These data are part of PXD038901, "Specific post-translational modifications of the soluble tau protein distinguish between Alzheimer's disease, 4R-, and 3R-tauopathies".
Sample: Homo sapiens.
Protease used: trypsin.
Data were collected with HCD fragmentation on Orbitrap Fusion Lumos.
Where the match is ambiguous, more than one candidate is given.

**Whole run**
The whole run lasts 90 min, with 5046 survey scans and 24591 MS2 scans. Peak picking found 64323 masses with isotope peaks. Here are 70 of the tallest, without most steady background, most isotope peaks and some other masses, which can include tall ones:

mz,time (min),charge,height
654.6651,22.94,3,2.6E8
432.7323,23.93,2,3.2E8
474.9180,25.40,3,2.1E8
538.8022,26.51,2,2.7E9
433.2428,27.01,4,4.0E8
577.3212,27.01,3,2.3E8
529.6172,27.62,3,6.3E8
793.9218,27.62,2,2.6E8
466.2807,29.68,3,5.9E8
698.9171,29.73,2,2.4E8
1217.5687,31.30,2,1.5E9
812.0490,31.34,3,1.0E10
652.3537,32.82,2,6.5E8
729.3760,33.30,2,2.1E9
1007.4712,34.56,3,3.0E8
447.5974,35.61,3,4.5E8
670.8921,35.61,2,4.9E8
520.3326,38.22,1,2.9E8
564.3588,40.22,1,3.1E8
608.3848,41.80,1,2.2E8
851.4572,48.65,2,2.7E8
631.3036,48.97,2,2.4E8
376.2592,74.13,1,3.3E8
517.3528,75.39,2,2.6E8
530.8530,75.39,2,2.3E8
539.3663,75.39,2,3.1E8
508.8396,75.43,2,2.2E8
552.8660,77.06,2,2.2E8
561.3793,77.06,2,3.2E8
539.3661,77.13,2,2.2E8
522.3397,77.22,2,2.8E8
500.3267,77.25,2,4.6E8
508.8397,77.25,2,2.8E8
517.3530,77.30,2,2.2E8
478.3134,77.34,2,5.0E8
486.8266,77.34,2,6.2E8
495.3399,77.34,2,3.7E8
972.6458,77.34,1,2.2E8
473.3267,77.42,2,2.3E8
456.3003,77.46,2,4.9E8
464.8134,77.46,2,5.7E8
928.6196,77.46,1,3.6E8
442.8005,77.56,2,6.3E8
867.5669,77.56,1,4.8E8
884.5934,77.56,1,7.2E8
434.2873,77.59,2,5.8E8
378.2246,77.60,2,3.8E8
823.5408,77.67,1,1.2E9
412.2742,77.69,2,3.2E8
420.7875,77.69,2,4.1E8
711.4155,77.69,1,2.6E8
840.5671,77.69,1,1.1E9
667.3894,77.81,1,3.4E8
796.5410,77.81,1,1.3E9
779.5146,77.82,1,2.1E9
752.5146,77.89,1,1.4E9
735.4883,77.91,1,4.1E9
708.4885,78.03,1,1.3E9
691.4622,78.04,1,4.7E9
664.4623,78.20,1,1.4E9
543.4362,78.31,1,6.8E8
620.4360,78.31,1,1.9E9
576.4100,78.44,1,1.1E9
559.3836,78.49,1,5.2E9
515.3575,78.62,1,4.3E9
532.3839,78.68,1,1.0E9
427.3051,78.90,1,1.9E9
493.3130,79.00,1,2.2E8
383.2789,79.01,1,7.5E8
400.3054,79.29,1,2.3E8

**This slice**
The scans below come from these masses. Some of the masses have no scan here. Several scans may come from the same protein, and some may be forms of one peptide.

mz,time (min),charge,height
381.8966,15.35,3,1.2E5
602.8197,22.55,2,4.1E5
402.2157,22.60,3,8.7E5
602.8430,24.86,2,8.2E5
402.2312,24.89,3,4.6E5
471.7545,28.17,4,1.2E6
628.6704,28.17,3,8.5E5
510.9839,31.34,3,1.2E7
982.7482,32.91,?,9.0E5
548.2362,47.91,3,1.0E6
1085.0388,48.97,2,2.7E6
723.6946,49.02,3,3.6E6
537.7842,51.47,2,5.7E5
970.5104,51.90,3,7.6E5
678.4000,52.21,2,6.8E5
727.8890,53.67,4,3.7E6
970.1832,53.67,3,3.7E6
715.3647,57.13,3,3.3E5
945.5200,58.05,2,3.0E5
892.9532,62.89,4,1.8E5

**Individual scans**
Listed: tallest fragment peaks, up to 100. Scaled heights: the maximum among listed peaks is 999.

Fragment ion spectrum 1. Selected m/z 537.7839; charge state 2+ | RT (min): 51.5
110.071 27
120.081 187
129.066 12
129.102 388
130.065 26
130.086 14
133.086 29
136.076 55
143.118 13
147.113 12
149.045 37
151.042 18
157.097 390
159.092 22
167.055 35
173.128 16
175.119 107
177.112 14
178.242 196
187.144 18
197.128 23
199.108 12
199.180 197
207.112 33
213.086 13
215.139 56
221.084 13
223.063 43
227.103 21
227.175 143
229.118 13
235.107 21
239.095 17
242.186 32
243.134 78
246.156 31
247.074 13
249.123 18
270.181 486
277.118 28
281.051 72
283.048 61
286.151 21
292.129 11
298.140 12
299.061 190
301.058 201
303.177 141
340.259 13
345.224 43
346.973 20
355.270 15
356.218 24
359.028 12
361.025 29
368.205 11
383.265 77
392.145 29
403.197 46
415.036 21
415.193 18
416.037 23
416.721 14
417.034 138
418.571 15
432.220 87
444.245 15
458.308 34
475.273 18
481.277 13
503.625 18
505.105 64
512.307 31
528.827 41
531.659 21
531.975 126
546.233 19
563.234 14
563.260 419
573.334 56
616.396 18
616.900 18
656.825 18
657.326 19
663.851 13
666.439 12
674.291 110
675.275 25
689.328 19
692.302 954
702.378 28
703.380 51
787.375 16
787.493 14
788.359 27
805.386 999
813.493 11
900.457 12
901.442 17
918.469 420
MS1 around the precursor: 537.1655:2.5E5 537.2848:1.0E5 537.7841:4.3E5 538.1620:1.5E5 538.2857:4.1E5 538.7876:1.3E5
Peptide: (+43.01)-LLIEMEQR
Est. probability: 0.85
Alternatives: another sequence or form (0.15)
From: Creatine kinase B-type (CKB, P12277)
Peak identities: y1 (175.119); y2 (303.177); y3 (432.220); y4 (563.260); y5 (692.302); y6 (805.386); y6^2+ (403.197); y7 (918.469); b1 (157.097); b2 (270.181); b3 (383.265); b4 (512.307); b7 (900.457); y2-NH3 (286.151); y3-NH3 (415.193); y4-NH3 (546.233); y5-H2O (674.291); y5-NH3 (675.275); y6-H2O (787.375); y6-NH3 (788.359); y7-NH3 (901.442); a1 (129.102); a2 (242.186); a3 (355.270); int LI-CO (199.180); int IE-CO (215.139); int LI (227.175); int IE (243.134); int LIE (356.218)

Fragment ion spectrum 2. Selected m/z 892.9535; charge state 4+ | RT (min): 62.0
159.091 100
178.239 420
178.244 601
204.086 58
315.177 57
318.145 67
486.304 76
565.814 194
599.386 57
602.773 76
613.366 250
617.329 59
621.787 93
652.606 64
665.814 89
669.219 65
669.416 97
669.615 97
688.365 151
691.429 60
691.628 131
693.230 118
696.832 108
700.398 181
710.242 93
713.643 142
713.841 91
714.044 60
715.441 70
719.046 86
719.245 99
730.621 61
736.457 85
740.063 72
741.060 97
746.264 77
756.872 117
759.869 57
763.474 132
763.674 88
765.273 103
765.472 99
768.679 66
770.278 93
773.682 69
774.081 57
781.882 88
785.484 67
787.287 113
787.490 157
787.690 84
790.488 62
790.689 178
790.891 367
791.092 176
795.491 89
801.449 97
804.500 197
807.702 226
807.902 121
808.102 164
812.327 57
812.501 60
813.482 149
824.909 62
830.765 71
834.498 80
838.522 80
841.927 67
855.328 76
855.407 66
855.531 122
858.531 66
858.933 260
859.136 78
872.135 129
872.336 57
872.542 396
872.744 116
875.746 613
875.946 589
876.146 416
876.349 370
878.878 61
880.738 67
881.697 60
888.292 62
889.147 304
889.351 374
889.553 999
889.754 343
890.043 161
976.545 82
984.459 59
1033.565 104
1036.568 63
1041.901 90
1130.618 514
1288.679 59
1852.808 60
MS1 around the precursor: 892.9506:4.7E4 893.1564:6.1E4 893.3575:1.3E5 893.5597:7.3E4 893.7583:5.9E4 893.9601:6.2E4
Peptide: LADFGLAIEVQGEQQAWFGFAGTPGYLSPEVLR at M+2
Est. probability: 0.45
Alternatives: LADFGLAIEVEGEQQAWFGFAGTPGYLSPEVLR at M+1 (0.35); another sequence or form (0.20)
More than one peptide fits the precursor and some of the fragments.
From: Calcium/calmodulin-dependent protein kinase type II subunit gamma (CAMK2G, Q13555), if the peptide is right
Peak identities (first sequence): y5 (613.366); y6 (700.398); y7 (813.482); y8 (976.545); y9 (1033.565); y10 (1130.618); y10^2+ (565.814); y12 (1288.679); b6 (617.329); b7 (688.365); b8 (801.449); W immonium (159.091)

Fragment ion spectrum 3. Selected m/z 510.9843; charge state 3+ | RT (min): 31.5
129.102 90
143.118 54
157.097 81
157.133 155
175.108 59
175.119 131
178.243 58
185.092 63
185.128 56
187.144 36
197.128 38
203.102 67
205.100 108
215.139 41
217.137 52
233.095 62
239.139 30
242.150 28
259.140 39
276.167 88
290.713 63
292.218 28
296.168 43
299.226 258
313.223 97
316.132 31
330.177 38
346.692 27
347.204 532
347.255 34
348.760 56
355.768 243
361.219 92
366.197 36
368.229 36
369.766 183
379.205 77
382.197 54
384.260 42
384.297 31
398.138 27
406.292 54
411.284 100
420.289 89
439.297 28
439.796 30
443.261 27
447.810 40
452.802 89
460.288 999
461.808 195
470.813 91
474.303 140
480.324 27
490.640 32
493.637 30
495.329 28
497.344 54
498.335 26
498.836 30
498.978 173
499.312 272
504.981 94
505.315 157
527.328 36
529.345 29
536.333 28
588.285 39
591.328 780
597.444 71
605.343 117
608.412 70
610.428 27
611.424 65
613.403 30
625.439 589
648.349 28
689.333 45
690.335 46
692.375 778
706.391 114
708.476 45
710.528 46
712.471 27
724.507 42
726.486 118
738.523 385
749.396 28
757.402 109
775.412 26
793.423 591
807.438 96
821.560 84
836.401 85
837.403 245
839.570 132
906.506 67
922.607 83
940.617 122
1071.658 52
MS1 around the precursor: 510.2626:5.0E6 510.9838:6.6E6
Peptide: KLKGAILTTMLVSR
Est. probability: 0.90
From: Calcium/calmodulin-dependent protein kinase type II subunit gamma (CAMK2G, Q13555)
Peak identities: y1 (175.119); y3 (361.219); y4 (474.303); y5 (605.343); y6 (706.391); y7 (807.438); b5 (498.335); b6 (611.424); b7 (724.507); b5-H2O (480.324); precursor-H2O^3+ (504.981); precursor-H2O^3+ iso1 (505.315)

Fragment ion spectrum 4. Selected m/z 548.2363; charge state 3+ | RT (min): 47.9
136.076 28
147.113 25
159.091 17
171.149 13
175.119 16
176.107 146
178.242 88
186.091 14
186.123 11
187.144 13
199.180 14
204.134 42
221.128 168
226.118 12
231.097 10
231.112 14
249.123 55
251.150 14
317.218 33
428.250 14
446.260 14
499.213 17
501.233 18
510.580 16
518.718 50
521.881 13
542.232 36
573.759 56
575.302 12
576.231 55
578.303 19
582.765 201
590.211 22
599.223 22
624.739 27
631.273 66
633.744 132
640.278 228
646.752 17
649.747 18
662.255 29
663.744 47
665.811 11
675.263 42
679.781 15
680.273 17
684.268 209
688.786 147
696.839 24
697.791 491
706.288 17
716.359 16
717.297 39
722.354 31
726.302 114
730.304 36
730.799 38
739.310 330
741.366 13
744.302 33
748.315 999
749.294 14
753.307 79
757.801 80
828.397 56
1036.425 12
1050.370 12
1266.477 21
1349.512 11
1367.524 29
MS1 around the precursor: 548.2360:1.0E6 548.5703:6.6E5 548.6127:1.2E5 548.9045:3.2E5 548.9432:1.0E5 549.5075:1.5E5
Peptide: FTDDYQLFEELGK, carrying a calcium ion in place of two protons (+37.947 Da) at an undetermined site
Est. probability: 0.90
From: Calcium/calmodulin-dependent protein kinase type II subunit gamma (CAMK2G, Q13555)
Peak identities: y1 (147.113); y2 (204.134); y3 (317.218); y4 (446.260); y8^2+ (501.233); y9^2+ (582.765); y10^2+ (640.278); y11^2+ (697.791); y12^2+ (748.315); y12^3+ (499.213); b2 (249.123); y2-H2O (186.123); y4-H2O (428.250); y9-H2O^2+ (573.759); y10-H2O^2+ (631.273); y11-H2O^2+ (688.786); y12-H2O^2+ (739.310); b2-H2O (231.112); a2 (221.128); precursor-H2O^3+ (542.232); Y immonium (136.076)

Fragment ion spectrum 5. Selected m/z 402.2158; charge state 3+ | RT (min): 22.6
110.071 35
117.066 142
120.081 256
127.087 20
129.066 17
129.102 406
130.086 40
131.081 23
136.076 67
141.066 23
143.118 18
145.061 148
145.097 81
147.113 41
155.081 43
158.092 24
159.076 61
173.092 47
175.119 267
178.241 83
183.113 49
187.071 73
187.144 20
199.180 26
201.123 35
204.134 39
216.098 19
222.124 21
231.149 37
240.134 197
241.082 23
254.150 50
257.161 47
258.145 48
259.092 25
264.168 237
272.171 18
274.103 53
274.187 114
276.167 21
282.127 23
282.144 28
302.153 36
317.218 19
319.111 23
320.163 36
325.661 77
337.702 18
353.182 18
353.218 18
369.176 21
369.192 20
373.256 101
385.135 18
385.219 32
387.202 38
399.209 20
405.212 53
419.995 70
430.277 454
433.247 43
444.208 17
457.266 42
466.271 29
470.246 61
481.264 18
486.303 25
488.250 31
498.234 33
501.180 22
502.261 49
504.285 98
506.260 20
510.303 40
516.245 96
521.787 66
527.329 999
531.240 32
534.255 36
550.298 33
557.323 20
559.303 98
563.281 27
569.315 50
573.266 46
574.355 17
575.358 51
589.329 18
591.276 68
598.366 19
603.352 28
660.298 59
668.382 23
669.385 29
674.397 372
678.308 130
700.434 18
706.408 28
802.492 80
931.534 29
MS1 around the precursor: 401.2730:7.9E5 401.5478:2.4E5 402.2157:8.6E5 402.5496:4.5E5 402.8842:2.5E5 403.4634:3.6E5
Peptide: SGEEKFPGVVR
Est. probability: 0.99
From: Ubiquitin carboxyl-terminal hydrolase CYLD (CYLD, Q9NQC7)
Peak identities: y1 (175.119); y2 (274.187); y3 (373.256); y4 (430.277); y5 (527.329); y5^2+ (264.168); y6 (674.397); y6^2+ (337.702); y7 (802.492); y8 (931.534); y8^2+ (466.271); y10^2+ (559.303); b2 (145.061); b3 (274.103); b5 (531.240); b6 (678.308); y1-NH3 (158.092); y2-NH3 (257.161); y5-NH3 (510.303); y8-H2O^2+ (457.266); y9-H2O^2+ (521.787); y10-H2O^2+ (550.298); b4-H2O (385.135); b6-H2O (660.298); a2 (117.066); int PG-CO (127.087); int PG (155.081); int GE-CO (159.076); int GE (187.071); int EK-H2O (240.134); int EE-H2O (241.082); int PGV (254.150); int EK (258.145); int EE (259.092); int PGVV (353.218); int EKF-H2O (387.202); int EKF (405.212); int GEEK (444.208); int EKFP (502.261); int EEKF (534.255); F immonium (120.081)

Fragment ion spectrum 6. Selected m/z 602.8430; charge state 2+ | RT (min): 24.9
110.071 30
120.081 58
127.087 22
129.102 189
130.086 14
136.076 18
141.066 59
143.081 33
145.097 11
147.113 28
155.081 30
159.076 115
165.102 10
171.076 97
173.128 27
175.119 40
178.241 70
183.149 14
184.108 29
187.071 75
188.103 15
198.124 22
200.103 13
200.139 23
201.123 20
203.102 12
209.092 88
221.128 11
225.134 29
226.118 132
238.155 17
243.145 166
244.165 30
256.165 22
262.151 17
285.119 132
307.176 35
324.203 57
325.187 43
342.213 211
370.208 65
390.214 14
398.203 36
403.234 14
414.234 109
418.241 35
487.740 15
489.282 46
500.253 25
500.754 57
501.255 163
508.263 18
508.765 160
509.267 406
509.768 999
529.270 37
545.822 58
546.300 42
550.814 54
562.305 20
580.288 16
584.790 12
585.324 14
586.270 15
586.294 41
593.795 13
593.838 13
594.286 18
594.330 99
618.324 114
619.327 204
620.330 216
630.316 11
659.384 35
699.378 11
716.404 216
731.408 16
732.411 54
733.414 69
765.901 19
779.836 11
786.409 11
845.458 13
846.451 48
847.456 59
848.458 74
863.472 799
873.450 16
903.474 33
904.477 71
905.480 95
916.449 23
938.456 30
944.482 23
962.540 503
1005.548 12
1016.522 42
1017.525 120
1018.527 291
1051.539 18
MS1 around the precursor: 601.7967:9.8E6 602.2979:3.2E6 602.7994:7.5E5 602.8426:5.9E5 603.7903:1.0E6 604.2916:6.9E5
Peptide: NKVFGLQGVSR
Est. probability: 0.99
From: Dihydropyrimidinase-related protein 1 (CRMP1, Q14194)
Peak identities: y1 (175.119); y2 (262.151); y4 (418.241); y7 (716.404); y8 (863.472); y9 (962.540); y10^2+ (545.822); b2 (243.145); b3 (342.213); b4 (489.282); b5 (546.300); b6 (659.384); y7-NH3 (699.378); y8-H2O (845.458); y8-NH3 (846.451); b2-H2O (225.134); b2-NH3 (226.118); b3-H2O (324.203); b3-NH3 (325.187); precursor-H2O^2+ (593.838); precursor-NH3^2+ (594.330); F immonium (120.081)

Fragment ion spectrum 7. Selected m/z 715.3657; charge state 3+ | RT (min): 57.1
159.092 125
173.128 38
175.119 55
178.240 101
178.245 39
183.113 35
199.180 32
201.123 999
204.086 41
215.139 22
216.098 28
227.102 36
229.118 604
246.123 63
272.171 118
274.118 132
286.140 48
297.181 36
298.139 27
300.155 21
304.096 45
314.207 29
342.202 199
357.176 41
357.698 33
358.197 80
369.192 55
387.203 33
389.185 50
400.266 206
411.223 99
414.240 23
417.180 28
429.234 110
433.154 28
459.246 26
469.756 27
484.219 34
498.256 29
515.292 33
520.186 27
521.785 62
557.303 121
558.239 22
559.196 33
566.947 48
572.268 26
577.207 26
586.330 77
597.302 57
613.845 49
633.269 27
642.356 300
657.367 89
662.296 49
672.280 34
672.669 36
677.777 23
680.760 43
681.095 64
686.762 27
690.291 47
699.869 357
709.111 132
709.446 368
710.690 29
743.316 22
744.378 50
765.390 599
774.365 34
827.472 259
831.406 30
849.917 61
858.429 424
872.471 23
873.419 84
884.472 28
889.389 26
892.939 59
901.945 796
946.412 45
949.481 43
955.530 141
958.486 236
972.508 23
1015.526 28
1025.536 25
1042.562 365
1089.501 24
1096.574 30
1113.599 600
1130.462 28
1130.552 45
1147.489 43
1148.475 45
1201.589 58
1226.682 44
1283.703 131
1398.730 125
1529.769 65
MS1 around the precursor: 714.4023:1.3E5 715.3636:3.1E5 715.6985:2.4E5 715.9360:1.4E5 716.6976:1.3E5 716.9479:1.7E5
Peptide: DLLSWMDGIASQIGAADKPR
Est. probability: 0.99
From: Spectrin beta chain, non-erythrocytic 4 (SPTBN4, Q9H254)
Peak identities: y1 (175.119); y2 (272.171); y3 (400.266); y4 (515.292); y5 (586.330); y6 (657.367); y7^2+ (357.698); y8 (827.472); y8^2+ (414.240); y9 (955.530); y10 (1042.562); y10^2+ (521.785); y11 (1113.599); y11^2+ (557.303); y12 (1226.682); y12^2+ (613.845); y13 (1283.703); y13^2+ (642.356); y14 (1398.730); y14^2+ (699.869); y15 (1529.769); y15^2+ (765.390); y16^2+ (858.429); y17^2+ (901.945); y18^2+ (958.486); b2 (229.118); b3 (342.202); b4 (429.234); y9-NH3^2+ (469.756); y10-NH3 (1025.536); y11-NH3 (1096.574); y16-NH3^2+ (849.917); y17-H2O^2+ (892.939); y18-H2O^2+ (949.481); b4-H2O (411.223); b5-H2O (597.302); a2 (201.123); a3 (314.207); int SQ (216.098); int SW-CO (246.123); int SW (274.118); int DGI (286.140); int MDG (304.096); int DGIA (357.176); int LSW-H2O (369.192); int LSW (387.203); int MDGI (417.180); int WMD (433.154); int SWMD (520.186); W immonium (159.092)

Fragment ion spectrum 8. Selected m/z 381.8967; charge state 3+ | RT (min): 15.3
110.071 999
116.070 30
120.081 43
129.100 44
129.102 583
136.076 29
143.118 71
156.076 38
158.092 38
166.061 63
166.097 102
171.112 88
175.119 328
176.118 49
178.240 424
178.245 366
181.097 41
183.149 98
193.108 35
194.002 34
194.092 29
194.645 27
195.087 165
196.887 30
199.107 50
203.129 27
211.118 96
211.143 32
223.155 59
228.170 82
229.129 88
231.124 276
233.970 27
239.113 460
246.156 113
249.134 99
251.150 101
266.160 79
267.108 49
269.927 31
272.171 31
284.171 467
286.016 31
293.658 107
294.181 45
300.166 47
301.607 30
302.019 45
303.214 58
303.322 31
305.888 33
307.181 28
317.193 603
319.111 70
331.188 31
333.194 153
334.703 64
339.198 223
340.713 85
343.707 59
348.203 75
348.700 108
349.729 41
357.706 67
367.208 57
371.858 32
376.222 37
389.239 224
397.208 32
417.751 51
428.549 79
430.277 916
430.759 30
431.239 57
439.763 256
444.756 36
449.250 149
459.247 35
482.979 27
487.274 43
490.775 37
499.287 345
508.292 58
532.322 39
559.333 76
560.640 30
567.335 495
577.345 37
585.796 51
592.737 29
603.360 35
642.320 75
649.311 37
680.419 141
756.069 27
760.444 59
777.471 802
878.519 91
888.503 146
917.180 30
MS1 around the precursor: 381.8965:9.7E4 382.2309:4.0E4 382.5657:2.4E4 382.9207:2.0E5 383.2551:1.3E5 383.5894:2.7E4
Peptide: KHTPLHLAAR
Est. probability: 0.99
From: Ankyrin repeat and sterile alpha motif domain-containing protein 1B (ANKS1B, Q7Z6G8) (or a close relative)
Peak identities: y1 (175.119); y2 (246.156); y3 (317.193); y4 (430.277); y5 (567.335); y5^2+ (284.171); y6 (680.419); y6^2+ (340.713); y7 (777.471); y7^2+ (389.239); y8 (878.519); y8^2+ (439.763); y9^2+ (508.292); y9^3+ (339.198); b2 (266.160); b3 (367.208); b5 (577.345); b6^2+ (357.706); y1-NH3 (158.092); y2-NH3 (229.129); y3-NH3 (300.166); y7-NH3 (760.444); y8-H2O^2+ (430.759); y9-H2O^2+ (499.287); b2-NH3 (249.134); b5-H2O (559.333); b6-H2O^2+ (348.700); precursor-NH3^3+ (376.222); int TP-CO (171.112); int TP-H2O (181.097); int PL-CO (183.149); int TP (199.107); int HT-CO (211.118); int PL (211.143); int LH-CO (223.155); int HT (239.113); int LH (251.150); int PLH (348.203); int HTPL (449.250); int PLHLA (532.322); int PLHLAA (603.360); H immonium (110.071)

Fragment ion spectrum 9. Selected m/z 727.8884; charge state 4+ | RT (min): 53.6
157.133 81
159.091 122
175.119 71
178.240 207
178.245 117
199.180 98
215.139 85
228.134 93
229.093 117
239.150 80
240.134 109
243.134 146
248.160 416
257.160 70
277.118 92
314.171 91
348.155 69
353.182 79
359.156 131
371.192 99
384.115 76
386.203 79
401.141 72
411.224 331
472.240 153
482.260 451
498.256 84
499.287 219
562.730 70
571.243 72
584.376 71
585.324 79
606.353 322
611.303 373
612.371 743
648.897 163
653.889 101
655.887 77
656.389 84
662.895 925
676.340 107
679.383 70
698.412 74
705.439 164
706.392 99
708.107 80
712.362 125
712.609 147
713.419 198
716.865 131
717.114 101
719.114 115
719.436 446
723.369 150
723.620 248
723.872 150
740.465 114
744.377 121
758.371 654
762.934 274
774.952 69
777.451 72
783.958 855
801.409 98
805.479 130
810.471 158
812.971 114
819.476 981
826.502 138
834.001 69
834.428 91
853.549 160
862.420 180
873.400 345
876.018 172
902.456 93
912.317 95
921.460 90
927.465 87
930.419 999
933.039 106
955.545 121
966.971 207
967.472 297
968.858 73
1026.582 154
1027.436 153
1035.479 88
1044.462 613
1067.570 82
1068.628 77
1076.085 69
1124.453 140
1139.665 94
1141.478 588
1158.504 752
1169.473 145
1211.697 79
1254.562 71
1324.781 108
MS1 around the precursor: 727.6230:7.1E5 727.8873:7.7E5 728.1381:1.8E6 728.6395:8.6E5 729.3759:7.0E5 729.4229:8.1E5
Peptide: KQEIIKITEQLIEAINNGDFEAYTK
Est. probability: 0.99
From: Calcium/calmodulin-dependent protein kinase type II subunit gamma (CAMK2G, Q13555)
Peak identities: y2 (248.160); y3 (411.224); y4 (482.260); y5 (611.303); y6 (758.371); y7 (873.400); y8 (930.419); y9 (1044.462); y10 (1158.504); b2 (257.160); b3 (386.203); b4 (499.287); b5 (612.371); b6 (740.465); b7 (853.549); b10 (1211.697); b10^2+ (606.353); b11 (1324.781); b11^2+ (662.895); b12^2+ (719.436); b13^2+ (783.958); b14^2+ (819.476); b15^2+ (876.018); b16^2+ (933.039); b18^3+ (679.383); b19^2+ (1076.085); y9-NH3 (1027.436); y10-NH3 (1141.478); y10-NH3^2+ (571.243); y11-NH3 (1254.562); b2-H2O (239.150); b2-NH3 (240.134); b11-H2O^2+ (653.889); b13-H2O^2+ (774.952); b14-H2O^2+ (810.471); b19-NH3^2+ (1067.570); a5 (584.376); int IT (215.139); int IN (228.134); int NN (229.093); int EI (243.134); int FE (277.118); int IEA (314.171); int FEA (348.155); int QEI-H2O (353.182); int TEQ (359.156); int QEI (371.192); int NNGD (401.141); int ITEQ (472.240)

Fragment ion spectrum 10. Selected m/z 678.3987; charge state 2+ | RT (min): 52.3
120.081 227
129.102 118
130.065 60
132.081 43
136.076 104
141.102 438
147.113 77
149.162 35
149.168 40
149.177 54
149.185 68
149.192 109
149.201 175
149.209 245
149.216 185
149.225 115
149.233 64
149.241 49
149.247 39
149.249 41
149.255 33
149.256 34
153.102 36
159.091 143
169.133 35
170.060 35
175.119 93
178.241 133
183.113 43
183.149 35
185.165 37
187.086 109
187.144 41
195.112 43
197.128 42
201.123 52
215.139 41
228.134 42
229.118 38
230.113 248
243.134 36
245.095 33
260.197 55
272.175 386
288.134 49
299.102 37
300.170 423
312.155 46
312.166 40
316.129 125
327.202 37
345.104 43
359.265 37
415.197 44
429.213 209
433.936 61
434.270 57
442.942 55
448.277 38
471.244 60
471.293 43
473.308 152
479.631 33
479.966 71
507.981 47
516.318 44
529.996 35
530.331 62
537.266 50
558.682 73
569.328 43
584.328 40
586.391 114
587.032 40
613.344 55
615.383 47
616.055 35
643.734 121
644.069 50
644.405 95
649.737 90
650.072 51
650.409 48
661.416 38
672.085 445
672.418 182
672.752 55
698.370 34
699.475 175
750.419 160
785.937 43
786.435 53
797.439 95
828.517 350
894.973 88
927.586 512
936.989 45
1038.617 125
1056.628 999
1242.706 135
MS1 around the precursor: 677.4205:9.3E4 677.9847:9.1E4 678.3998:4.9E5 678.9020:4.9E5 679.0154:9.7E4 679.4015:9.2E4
Peptide: IWEVELINVLK
Est. probability: 0.99
From: Ankyrin repeat and sterile alpha motif domain-containing protein 1B (ANKS1B, Q7Z6G8)
Peak identities: y1 (147.113); y2 (260.197); y3 (359.265); y4 (473.308); y5 (586.391); y6 (699.475); y7 (828.517); y8 (927.586); y9 (1056.628); y10 (1242.706); b2 (300.170); b3 (429.213); y1-H2O (129.102); y9-H2O (1038.617); y10-NH3^2+ (613.344); a2 (272.175); int INV (327.202); int WEV (415.197); int EVEL (471.244); W immonium (159.091)

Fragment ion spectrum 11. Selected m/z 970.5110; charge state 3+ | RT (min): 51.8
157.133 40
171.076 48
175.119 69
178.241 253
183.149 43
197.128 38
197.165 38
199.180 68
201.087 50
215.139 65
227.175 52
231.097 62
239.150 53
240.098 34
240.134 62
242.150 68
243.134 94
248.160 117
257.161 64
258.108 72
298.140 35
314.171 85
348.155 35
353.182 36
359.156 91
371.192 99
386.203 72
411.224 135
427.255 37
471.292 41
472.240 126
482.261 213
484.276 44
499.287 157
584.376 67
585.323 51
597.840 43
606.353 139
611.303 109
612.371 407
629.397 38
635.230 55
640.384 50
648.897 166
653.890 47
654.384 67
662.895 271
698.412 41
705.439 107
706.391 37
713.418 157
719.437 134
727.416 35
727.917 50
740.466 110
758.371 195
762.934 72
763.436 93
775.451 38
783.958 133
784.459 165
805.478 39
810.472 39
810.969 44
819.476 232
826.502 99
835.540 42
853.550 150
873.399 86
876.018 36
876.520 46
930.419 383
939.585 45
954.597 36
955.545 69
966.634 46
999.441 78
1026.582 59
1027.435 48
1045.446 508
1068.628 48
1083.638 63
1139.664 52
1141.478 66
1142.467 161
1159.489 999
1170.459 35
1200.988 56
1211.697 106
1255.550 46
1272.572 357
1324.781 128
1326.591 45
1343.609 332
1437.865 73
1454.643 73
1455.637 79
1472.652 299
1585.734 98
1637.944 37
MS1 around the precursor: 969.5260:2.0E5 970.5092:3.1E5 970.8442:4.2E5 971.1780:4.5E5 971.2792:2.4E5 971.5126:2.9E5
Against scan 9, this peptide measures about 0.99 Da heavier. Recurring here: scan 9's b15^2+, y2, y3, y4, y5, y6, y7 and y8. Moved by the same mass: that scan's y9 to 1045.446, y10 to 1159.489.
Peptide: KQEIIKITEQLIEAINN(+0.98)GDFEAYTK
Est. probability: 0.99
From: Calcium/calmodulin-dependent protein kinase type II subunit gamma (CAMK2G, Q13555)
Peak identities: y2 (248.160); y3 (411.224); y4 (482.261); y5 (611.303); y6 (758.371); y7 (873.399); y8 (930.419); y9 (1045.446); y10 (1159.489); y11 (1272.572); y12 (1343.609); y13 (1472.652); y14 (1585.734); b2 (257.161); b3 (386.203); b4 (499.287); b5 (612.371); b6 (740.466); b7 (853.550); b8 (954.597); b9 (1083.638); b10 (1211.697); b10^2+ (606.353); b11 (1324.781); b11^2+ (662.895); b12 (1437.865); b12^2+ (719.437); b13^2+ (783.958); b14 (1637.944); b14^2+ (819.476); b15^2+ (876.018); y9-H2O (1027.435); y10-H2O (1141.478); y10-NH3 (1142.467); y11-NH3 (1255.550); y12-NH3 (1326.591); y13-H2O (1454.643); y13-NH3 (1455.637); b2-H2O (239.150); b2-NH3 (240.134); b7-H2O (835.540); b10-NH3^2+ (597.840); b11-H2O^2+ (653.890); b11-NH3^2+ (654.384); b13-NH3^2+ (775.451); b14-H2O^2+ (810.472); b14-NH3^2+ (810.969); a4 (471.292); a5 (584.376); int IT-H2O (197.128); int II-CO (199.180); int EA (201.087); int IT (215.139); int II (227.175); int TE (231.097); int QE-H2O (240.098); int QL (242.150); int EI (243.134); int QE (258.108); int IEA (314.171); int FEA (348.155); int QEI-H2O (353.182); int TEQ (359.156); int QEI (371.192); int LIEA (427.255); int ITEQ (472.240); int QEII (484.276); b13^2+ iso1 (784.459); b15^2+ iso1 (876.520)

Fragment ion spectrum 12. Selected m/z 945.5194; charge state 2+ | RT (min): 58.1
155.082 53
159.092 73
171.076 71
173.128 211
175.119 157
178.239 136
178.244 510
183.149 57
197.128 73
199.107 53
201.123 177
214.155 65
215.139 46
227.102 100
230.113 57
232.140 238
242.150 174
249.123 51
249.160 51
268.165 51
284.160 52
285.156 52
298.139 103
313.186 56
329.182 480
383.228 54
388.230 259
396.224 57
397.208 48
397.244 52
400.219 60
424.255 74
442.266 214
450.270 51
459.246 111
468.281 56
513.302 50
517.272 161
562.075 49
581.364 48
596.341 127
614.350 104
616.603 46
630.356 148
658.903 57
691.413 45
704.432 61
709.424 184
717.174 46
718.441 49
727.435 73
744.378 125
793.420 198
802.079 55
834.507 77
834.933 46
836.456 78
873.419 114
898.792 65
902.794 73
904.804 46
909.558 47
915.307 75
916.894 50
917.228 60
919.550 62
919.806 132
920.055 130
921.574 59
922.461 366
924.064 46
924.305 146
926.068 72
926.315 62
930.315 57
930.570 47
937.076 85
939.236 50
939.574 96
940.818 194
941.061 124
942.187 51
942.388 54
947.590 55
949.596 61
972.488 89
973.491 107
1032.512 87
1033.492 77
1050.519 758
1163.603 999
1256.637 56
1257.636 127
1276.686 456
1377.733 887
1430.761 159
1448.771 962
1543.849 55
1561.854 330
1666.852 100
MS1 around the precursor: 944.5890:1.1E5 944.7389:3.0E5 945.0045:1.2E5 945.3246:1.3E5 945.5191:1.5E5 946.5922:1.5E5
Peptide: SLQIATLLQEYLEGVGR
Est. probability: 0.99
From: Ankyrin repeat and sterile alpha motif domain-containing protein 1B (ANKS1B, Q7Z6G8)
Peak identities: y1 (175.119); y2 (232.140); y4 (388.230); y5 (517.272); y6 (630.356); y7 (793.420); y8 (922.461); y9 (1050.519); y10 (1163.603); y11 (1276.686); y12 (1377.733); y13 (1448.771); y14 (1561.854); b2 (201.123); b3 (329.182); b4 (442.266); b5 (513.302); b6 (614.350); b7 (727.435); y9-H2O (1032.512); y9-NH3 (1033.492); y13-H2O (1430.761); y14-H2O (1543.849); y15-H2O^2+ (836.456); b4-H2O (424.255); b6-H2O (596.341); b7-H2O (709.424); a2 (173.128); int TL-H2O (197.128); int LQ-CO (214.155); int TL (215.139); int LQ (242.150); int QIA (313.186)

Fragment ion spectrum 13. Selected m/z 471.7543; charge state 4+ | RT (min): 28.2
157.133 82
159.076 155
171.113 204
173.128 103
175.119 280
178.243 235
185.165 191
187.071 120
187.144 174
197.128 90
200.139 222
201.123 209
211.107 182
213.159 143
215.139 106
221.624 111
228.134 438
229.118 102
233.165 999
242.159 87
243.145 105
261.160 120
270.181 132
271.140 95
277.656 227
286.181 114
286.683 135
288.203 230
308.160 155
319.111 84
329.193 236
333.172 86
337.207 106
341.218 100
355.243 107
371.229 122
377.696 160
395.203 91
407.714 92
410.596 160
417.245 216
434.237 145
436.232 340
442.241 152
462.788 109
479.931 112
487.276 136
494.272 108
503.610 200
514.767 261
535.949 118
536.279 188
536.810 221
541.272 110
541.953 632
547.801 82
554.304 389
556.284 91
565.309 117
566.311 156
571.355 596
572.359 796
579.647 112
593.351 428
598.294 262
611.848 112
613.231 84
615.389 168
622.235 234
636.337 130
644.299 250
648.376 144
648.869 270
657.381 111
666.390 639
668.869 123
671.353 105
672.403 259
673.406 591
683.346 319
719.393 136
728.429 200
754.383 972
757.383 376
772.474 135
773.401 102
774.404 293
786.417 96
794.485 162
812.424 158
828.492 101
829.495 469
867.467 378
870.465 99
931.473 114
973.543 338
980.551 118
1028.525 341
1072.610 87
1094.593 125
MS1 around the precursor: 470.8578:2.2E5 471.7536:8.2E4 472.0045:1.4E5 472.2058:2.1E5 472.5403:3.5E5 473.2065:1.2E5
Peptide: FIDATNKNIIAEHEIR
Est. probability: 0.99
From: Ankyrin repeat and sterile alpha motif domain-containing protein 1B (ANKS1B, Q7Z6G8)
Peak identities: y1 (175.119); y2 (288.203); y3 (417.245); y4 (554.304); y4^2+ (277.656); y5 (683.346); y6 (754.383); y6^2+ (377.696); y7 (867.467); y7^2+ (434.237); y8 (980.551); y9 (1094.593); y9^2+ (547.801); y10^2+ (611.848); y11^2+ (668.869); y12^2+ (719.393); y12^3+ (479.931); y13^3+ (503.610); y14^2+ (812.424); y14^3+ (541.953); y15^3+ (579.647); b2 (261.160); y5-H2O^2+ (333.172); b6-H2O (644.299); a2 (233.165); int NII (341.218)

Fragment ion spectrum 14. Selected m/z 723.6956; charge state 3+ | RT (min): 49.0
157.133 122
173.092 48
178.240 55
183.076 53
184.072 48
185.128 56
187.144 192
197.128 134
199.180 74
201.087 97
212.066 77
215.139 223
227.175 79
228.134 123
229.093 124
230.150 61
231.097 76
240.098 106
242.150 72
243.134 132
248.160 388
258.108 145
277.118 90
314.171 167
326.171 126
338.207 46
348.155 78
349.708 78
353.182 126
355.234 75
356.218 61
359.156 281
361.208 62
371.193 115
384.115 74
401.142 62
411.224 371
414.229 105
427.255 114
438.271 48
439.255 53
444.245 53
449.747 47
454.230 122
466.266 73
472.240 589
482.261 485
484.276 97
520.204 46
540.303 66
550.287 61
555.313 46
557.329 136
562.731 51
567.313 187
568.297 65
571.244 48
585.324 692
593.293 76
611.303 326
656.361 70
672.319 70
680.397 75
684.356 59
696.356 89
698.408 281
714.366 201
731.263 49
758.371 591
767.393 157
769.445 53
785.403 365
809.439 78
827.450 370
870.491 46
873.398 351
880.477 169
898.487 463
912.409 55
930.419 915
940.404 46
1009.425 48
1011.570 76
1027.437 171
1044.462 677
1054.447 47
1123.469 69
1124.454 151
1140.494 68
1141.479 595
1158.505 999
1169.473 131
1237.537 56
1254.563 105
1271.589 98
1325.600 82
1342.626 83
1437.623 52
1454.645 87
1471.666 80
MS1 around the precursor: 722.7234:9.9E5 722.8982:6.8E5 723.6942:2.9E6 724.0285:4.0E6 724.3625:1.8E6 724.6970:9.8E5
Relative to scan 9, this peptide measures about 739.46 Da lighter. Recurring here: scan 9's y3, y4, y5, y6, y7, y8, y9 and y10. Moved by the same mass: scan 9's b10 to 472.240 (b4 here), b11 to 585.324 (b5 here).
Peptide: ITEQLIEAINNGDFEAYTK
Est. probability: 0.99
From: Calcium/calmodulin-dependent protein kinase type II subunit gamma (CAMK2G, Q13555)
Peak identities: y2 (248.160); y3 (411.224); y4 (482.261); y5 (611.303); y6 (758.371); y7 (873.398); y8 (930.419); y9 (1044.462); y10 (1158.505); y11 (1271.589); y12 (1342.626); y13 (1471.666); b2 (215.139); b4 (472.240); b5 (585.324); b6 (698.408); b7 (827.450); b8 (898.487); b9 (1011.570); y2-H2O (230.150); y5-H2O (593.293); y8-H2O (912.409); y9-NH3 (1027.437); y10-H2O (1140.494); y10-NH3 (1141.479); y10-NH3^2+ (571.244); y11-NH3 (1254.563); y12-NH3 (1325.600); y13-NH3 (1454.645); b2-H2O (197.128); b3-H2O (326.171); b4-H2O (454.230); b5-H2O (567.313); b5-NH3 (568.297); b6-H2O (680.397); b7-H2O (809.439); b8-H2O (880.477); a2 (187.144); a4 (444.245); a5 (557.329); a8 (870.491); int AI-CO (157.133); int EA-CO (173.092); int EA-H2O (183.076); int AI (185.128); int LI-CO (199.180); int EA (201.087); int LI (227.175); int IN (228.134); int NN (229.093); int TE (231.097); int EQ-H2O (240.098); int QL (242.150); int IE (243.134); int EQ (258.108); int FE (277.118); int IEA (314.171); int LIE-H2O (338.207); int FEA (348.155); int EQL-H2O (353.182); int QLI (355.234); int LIE (356.218); int TEQ (359.156); int EQL (371.193); int NNGD (401.142); int LIEA (427.255); int EQLI (484.276)

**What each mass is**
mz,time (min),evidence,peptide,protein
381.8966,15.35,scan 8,KHTPLHLAAR,ANKS1B (or a close relative)
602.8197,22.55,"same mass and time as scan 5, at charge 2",SGEEKFPGVVR,CYLD
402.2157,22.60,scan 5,SGEEKFPGVVR,CYLD
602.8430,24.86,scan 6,NKVFGLQGVSR,CRMP1
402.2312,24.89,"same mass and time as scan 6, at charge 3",NKVFGLQGVSR,CRMP1
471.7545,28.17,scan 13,FIDATNKNIIAEHEIR,ANKS1B
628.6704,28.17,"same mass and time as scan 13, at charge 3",FIDATNKNIIAEHEIR,ANKS1B
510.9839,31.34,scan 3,KLKGAILTTMLVSR,CAMK2G
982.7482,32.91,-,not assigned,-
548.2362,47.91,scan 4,FTDDYQLFEELGK with a calcium ion in place of two protons (+37.947 Da) (unlocalised),CAMK2G
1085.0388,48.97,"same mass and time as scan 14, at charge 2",ITEQLIEAINNGDFEAYTK,CAMK2G
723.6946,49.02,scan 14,ITEQLIEAINNGDFEAYTK,CAMK2G
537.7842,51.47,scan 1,(+43.01)-LLIEMEQR,CKB
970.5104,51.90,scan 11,KQEIIKITEQLIEAINN(+0.98)GDFEAYTK,CAMK2G
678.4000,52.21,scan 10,IWEVELINVLK,ANKS1B
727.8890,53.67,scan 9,KQEIIKITEQLIEAINNGDFEAYTK,CAMK2G
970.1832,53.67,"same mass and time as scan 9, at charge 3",KQEIIKITEQLIEAINNGDFEAYTK,CAMK2G
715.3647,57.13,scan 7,DLLSWMDGIASQIGAADKPR,SPTBN4
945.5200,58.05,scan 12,SLQIATLLQEYLEGVGR,ANKS1B
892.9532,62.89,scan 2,LADFGLAIEVQGEQQAWFGFAGTPGYLSPEVLR at M+2 (only a guess),"CAMK2G, if the peptide is right"

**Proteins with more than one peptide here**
- Scans 3, 4, 9, 11 and 14: 4 peptides of Calcium/calmodulin-dependent protein kinase type II subunit gamma (CAMK2G, Q13555). These scans cover residues 10-22, 299-312 and 427-451 of its 558 residues. Scan 2 may belong here too.
- Scans 8, 10, 12 and 13: 4 peptides of Ankyrin repeat and sterile alpha motif domain-containing protein 1B (ANKS1B, Q7Z6G8). These scans cover residues 194-203, 274-290, 919-929 and 1116-1131 of its 1248 residues. 1 of the peptides could also come from a close relative.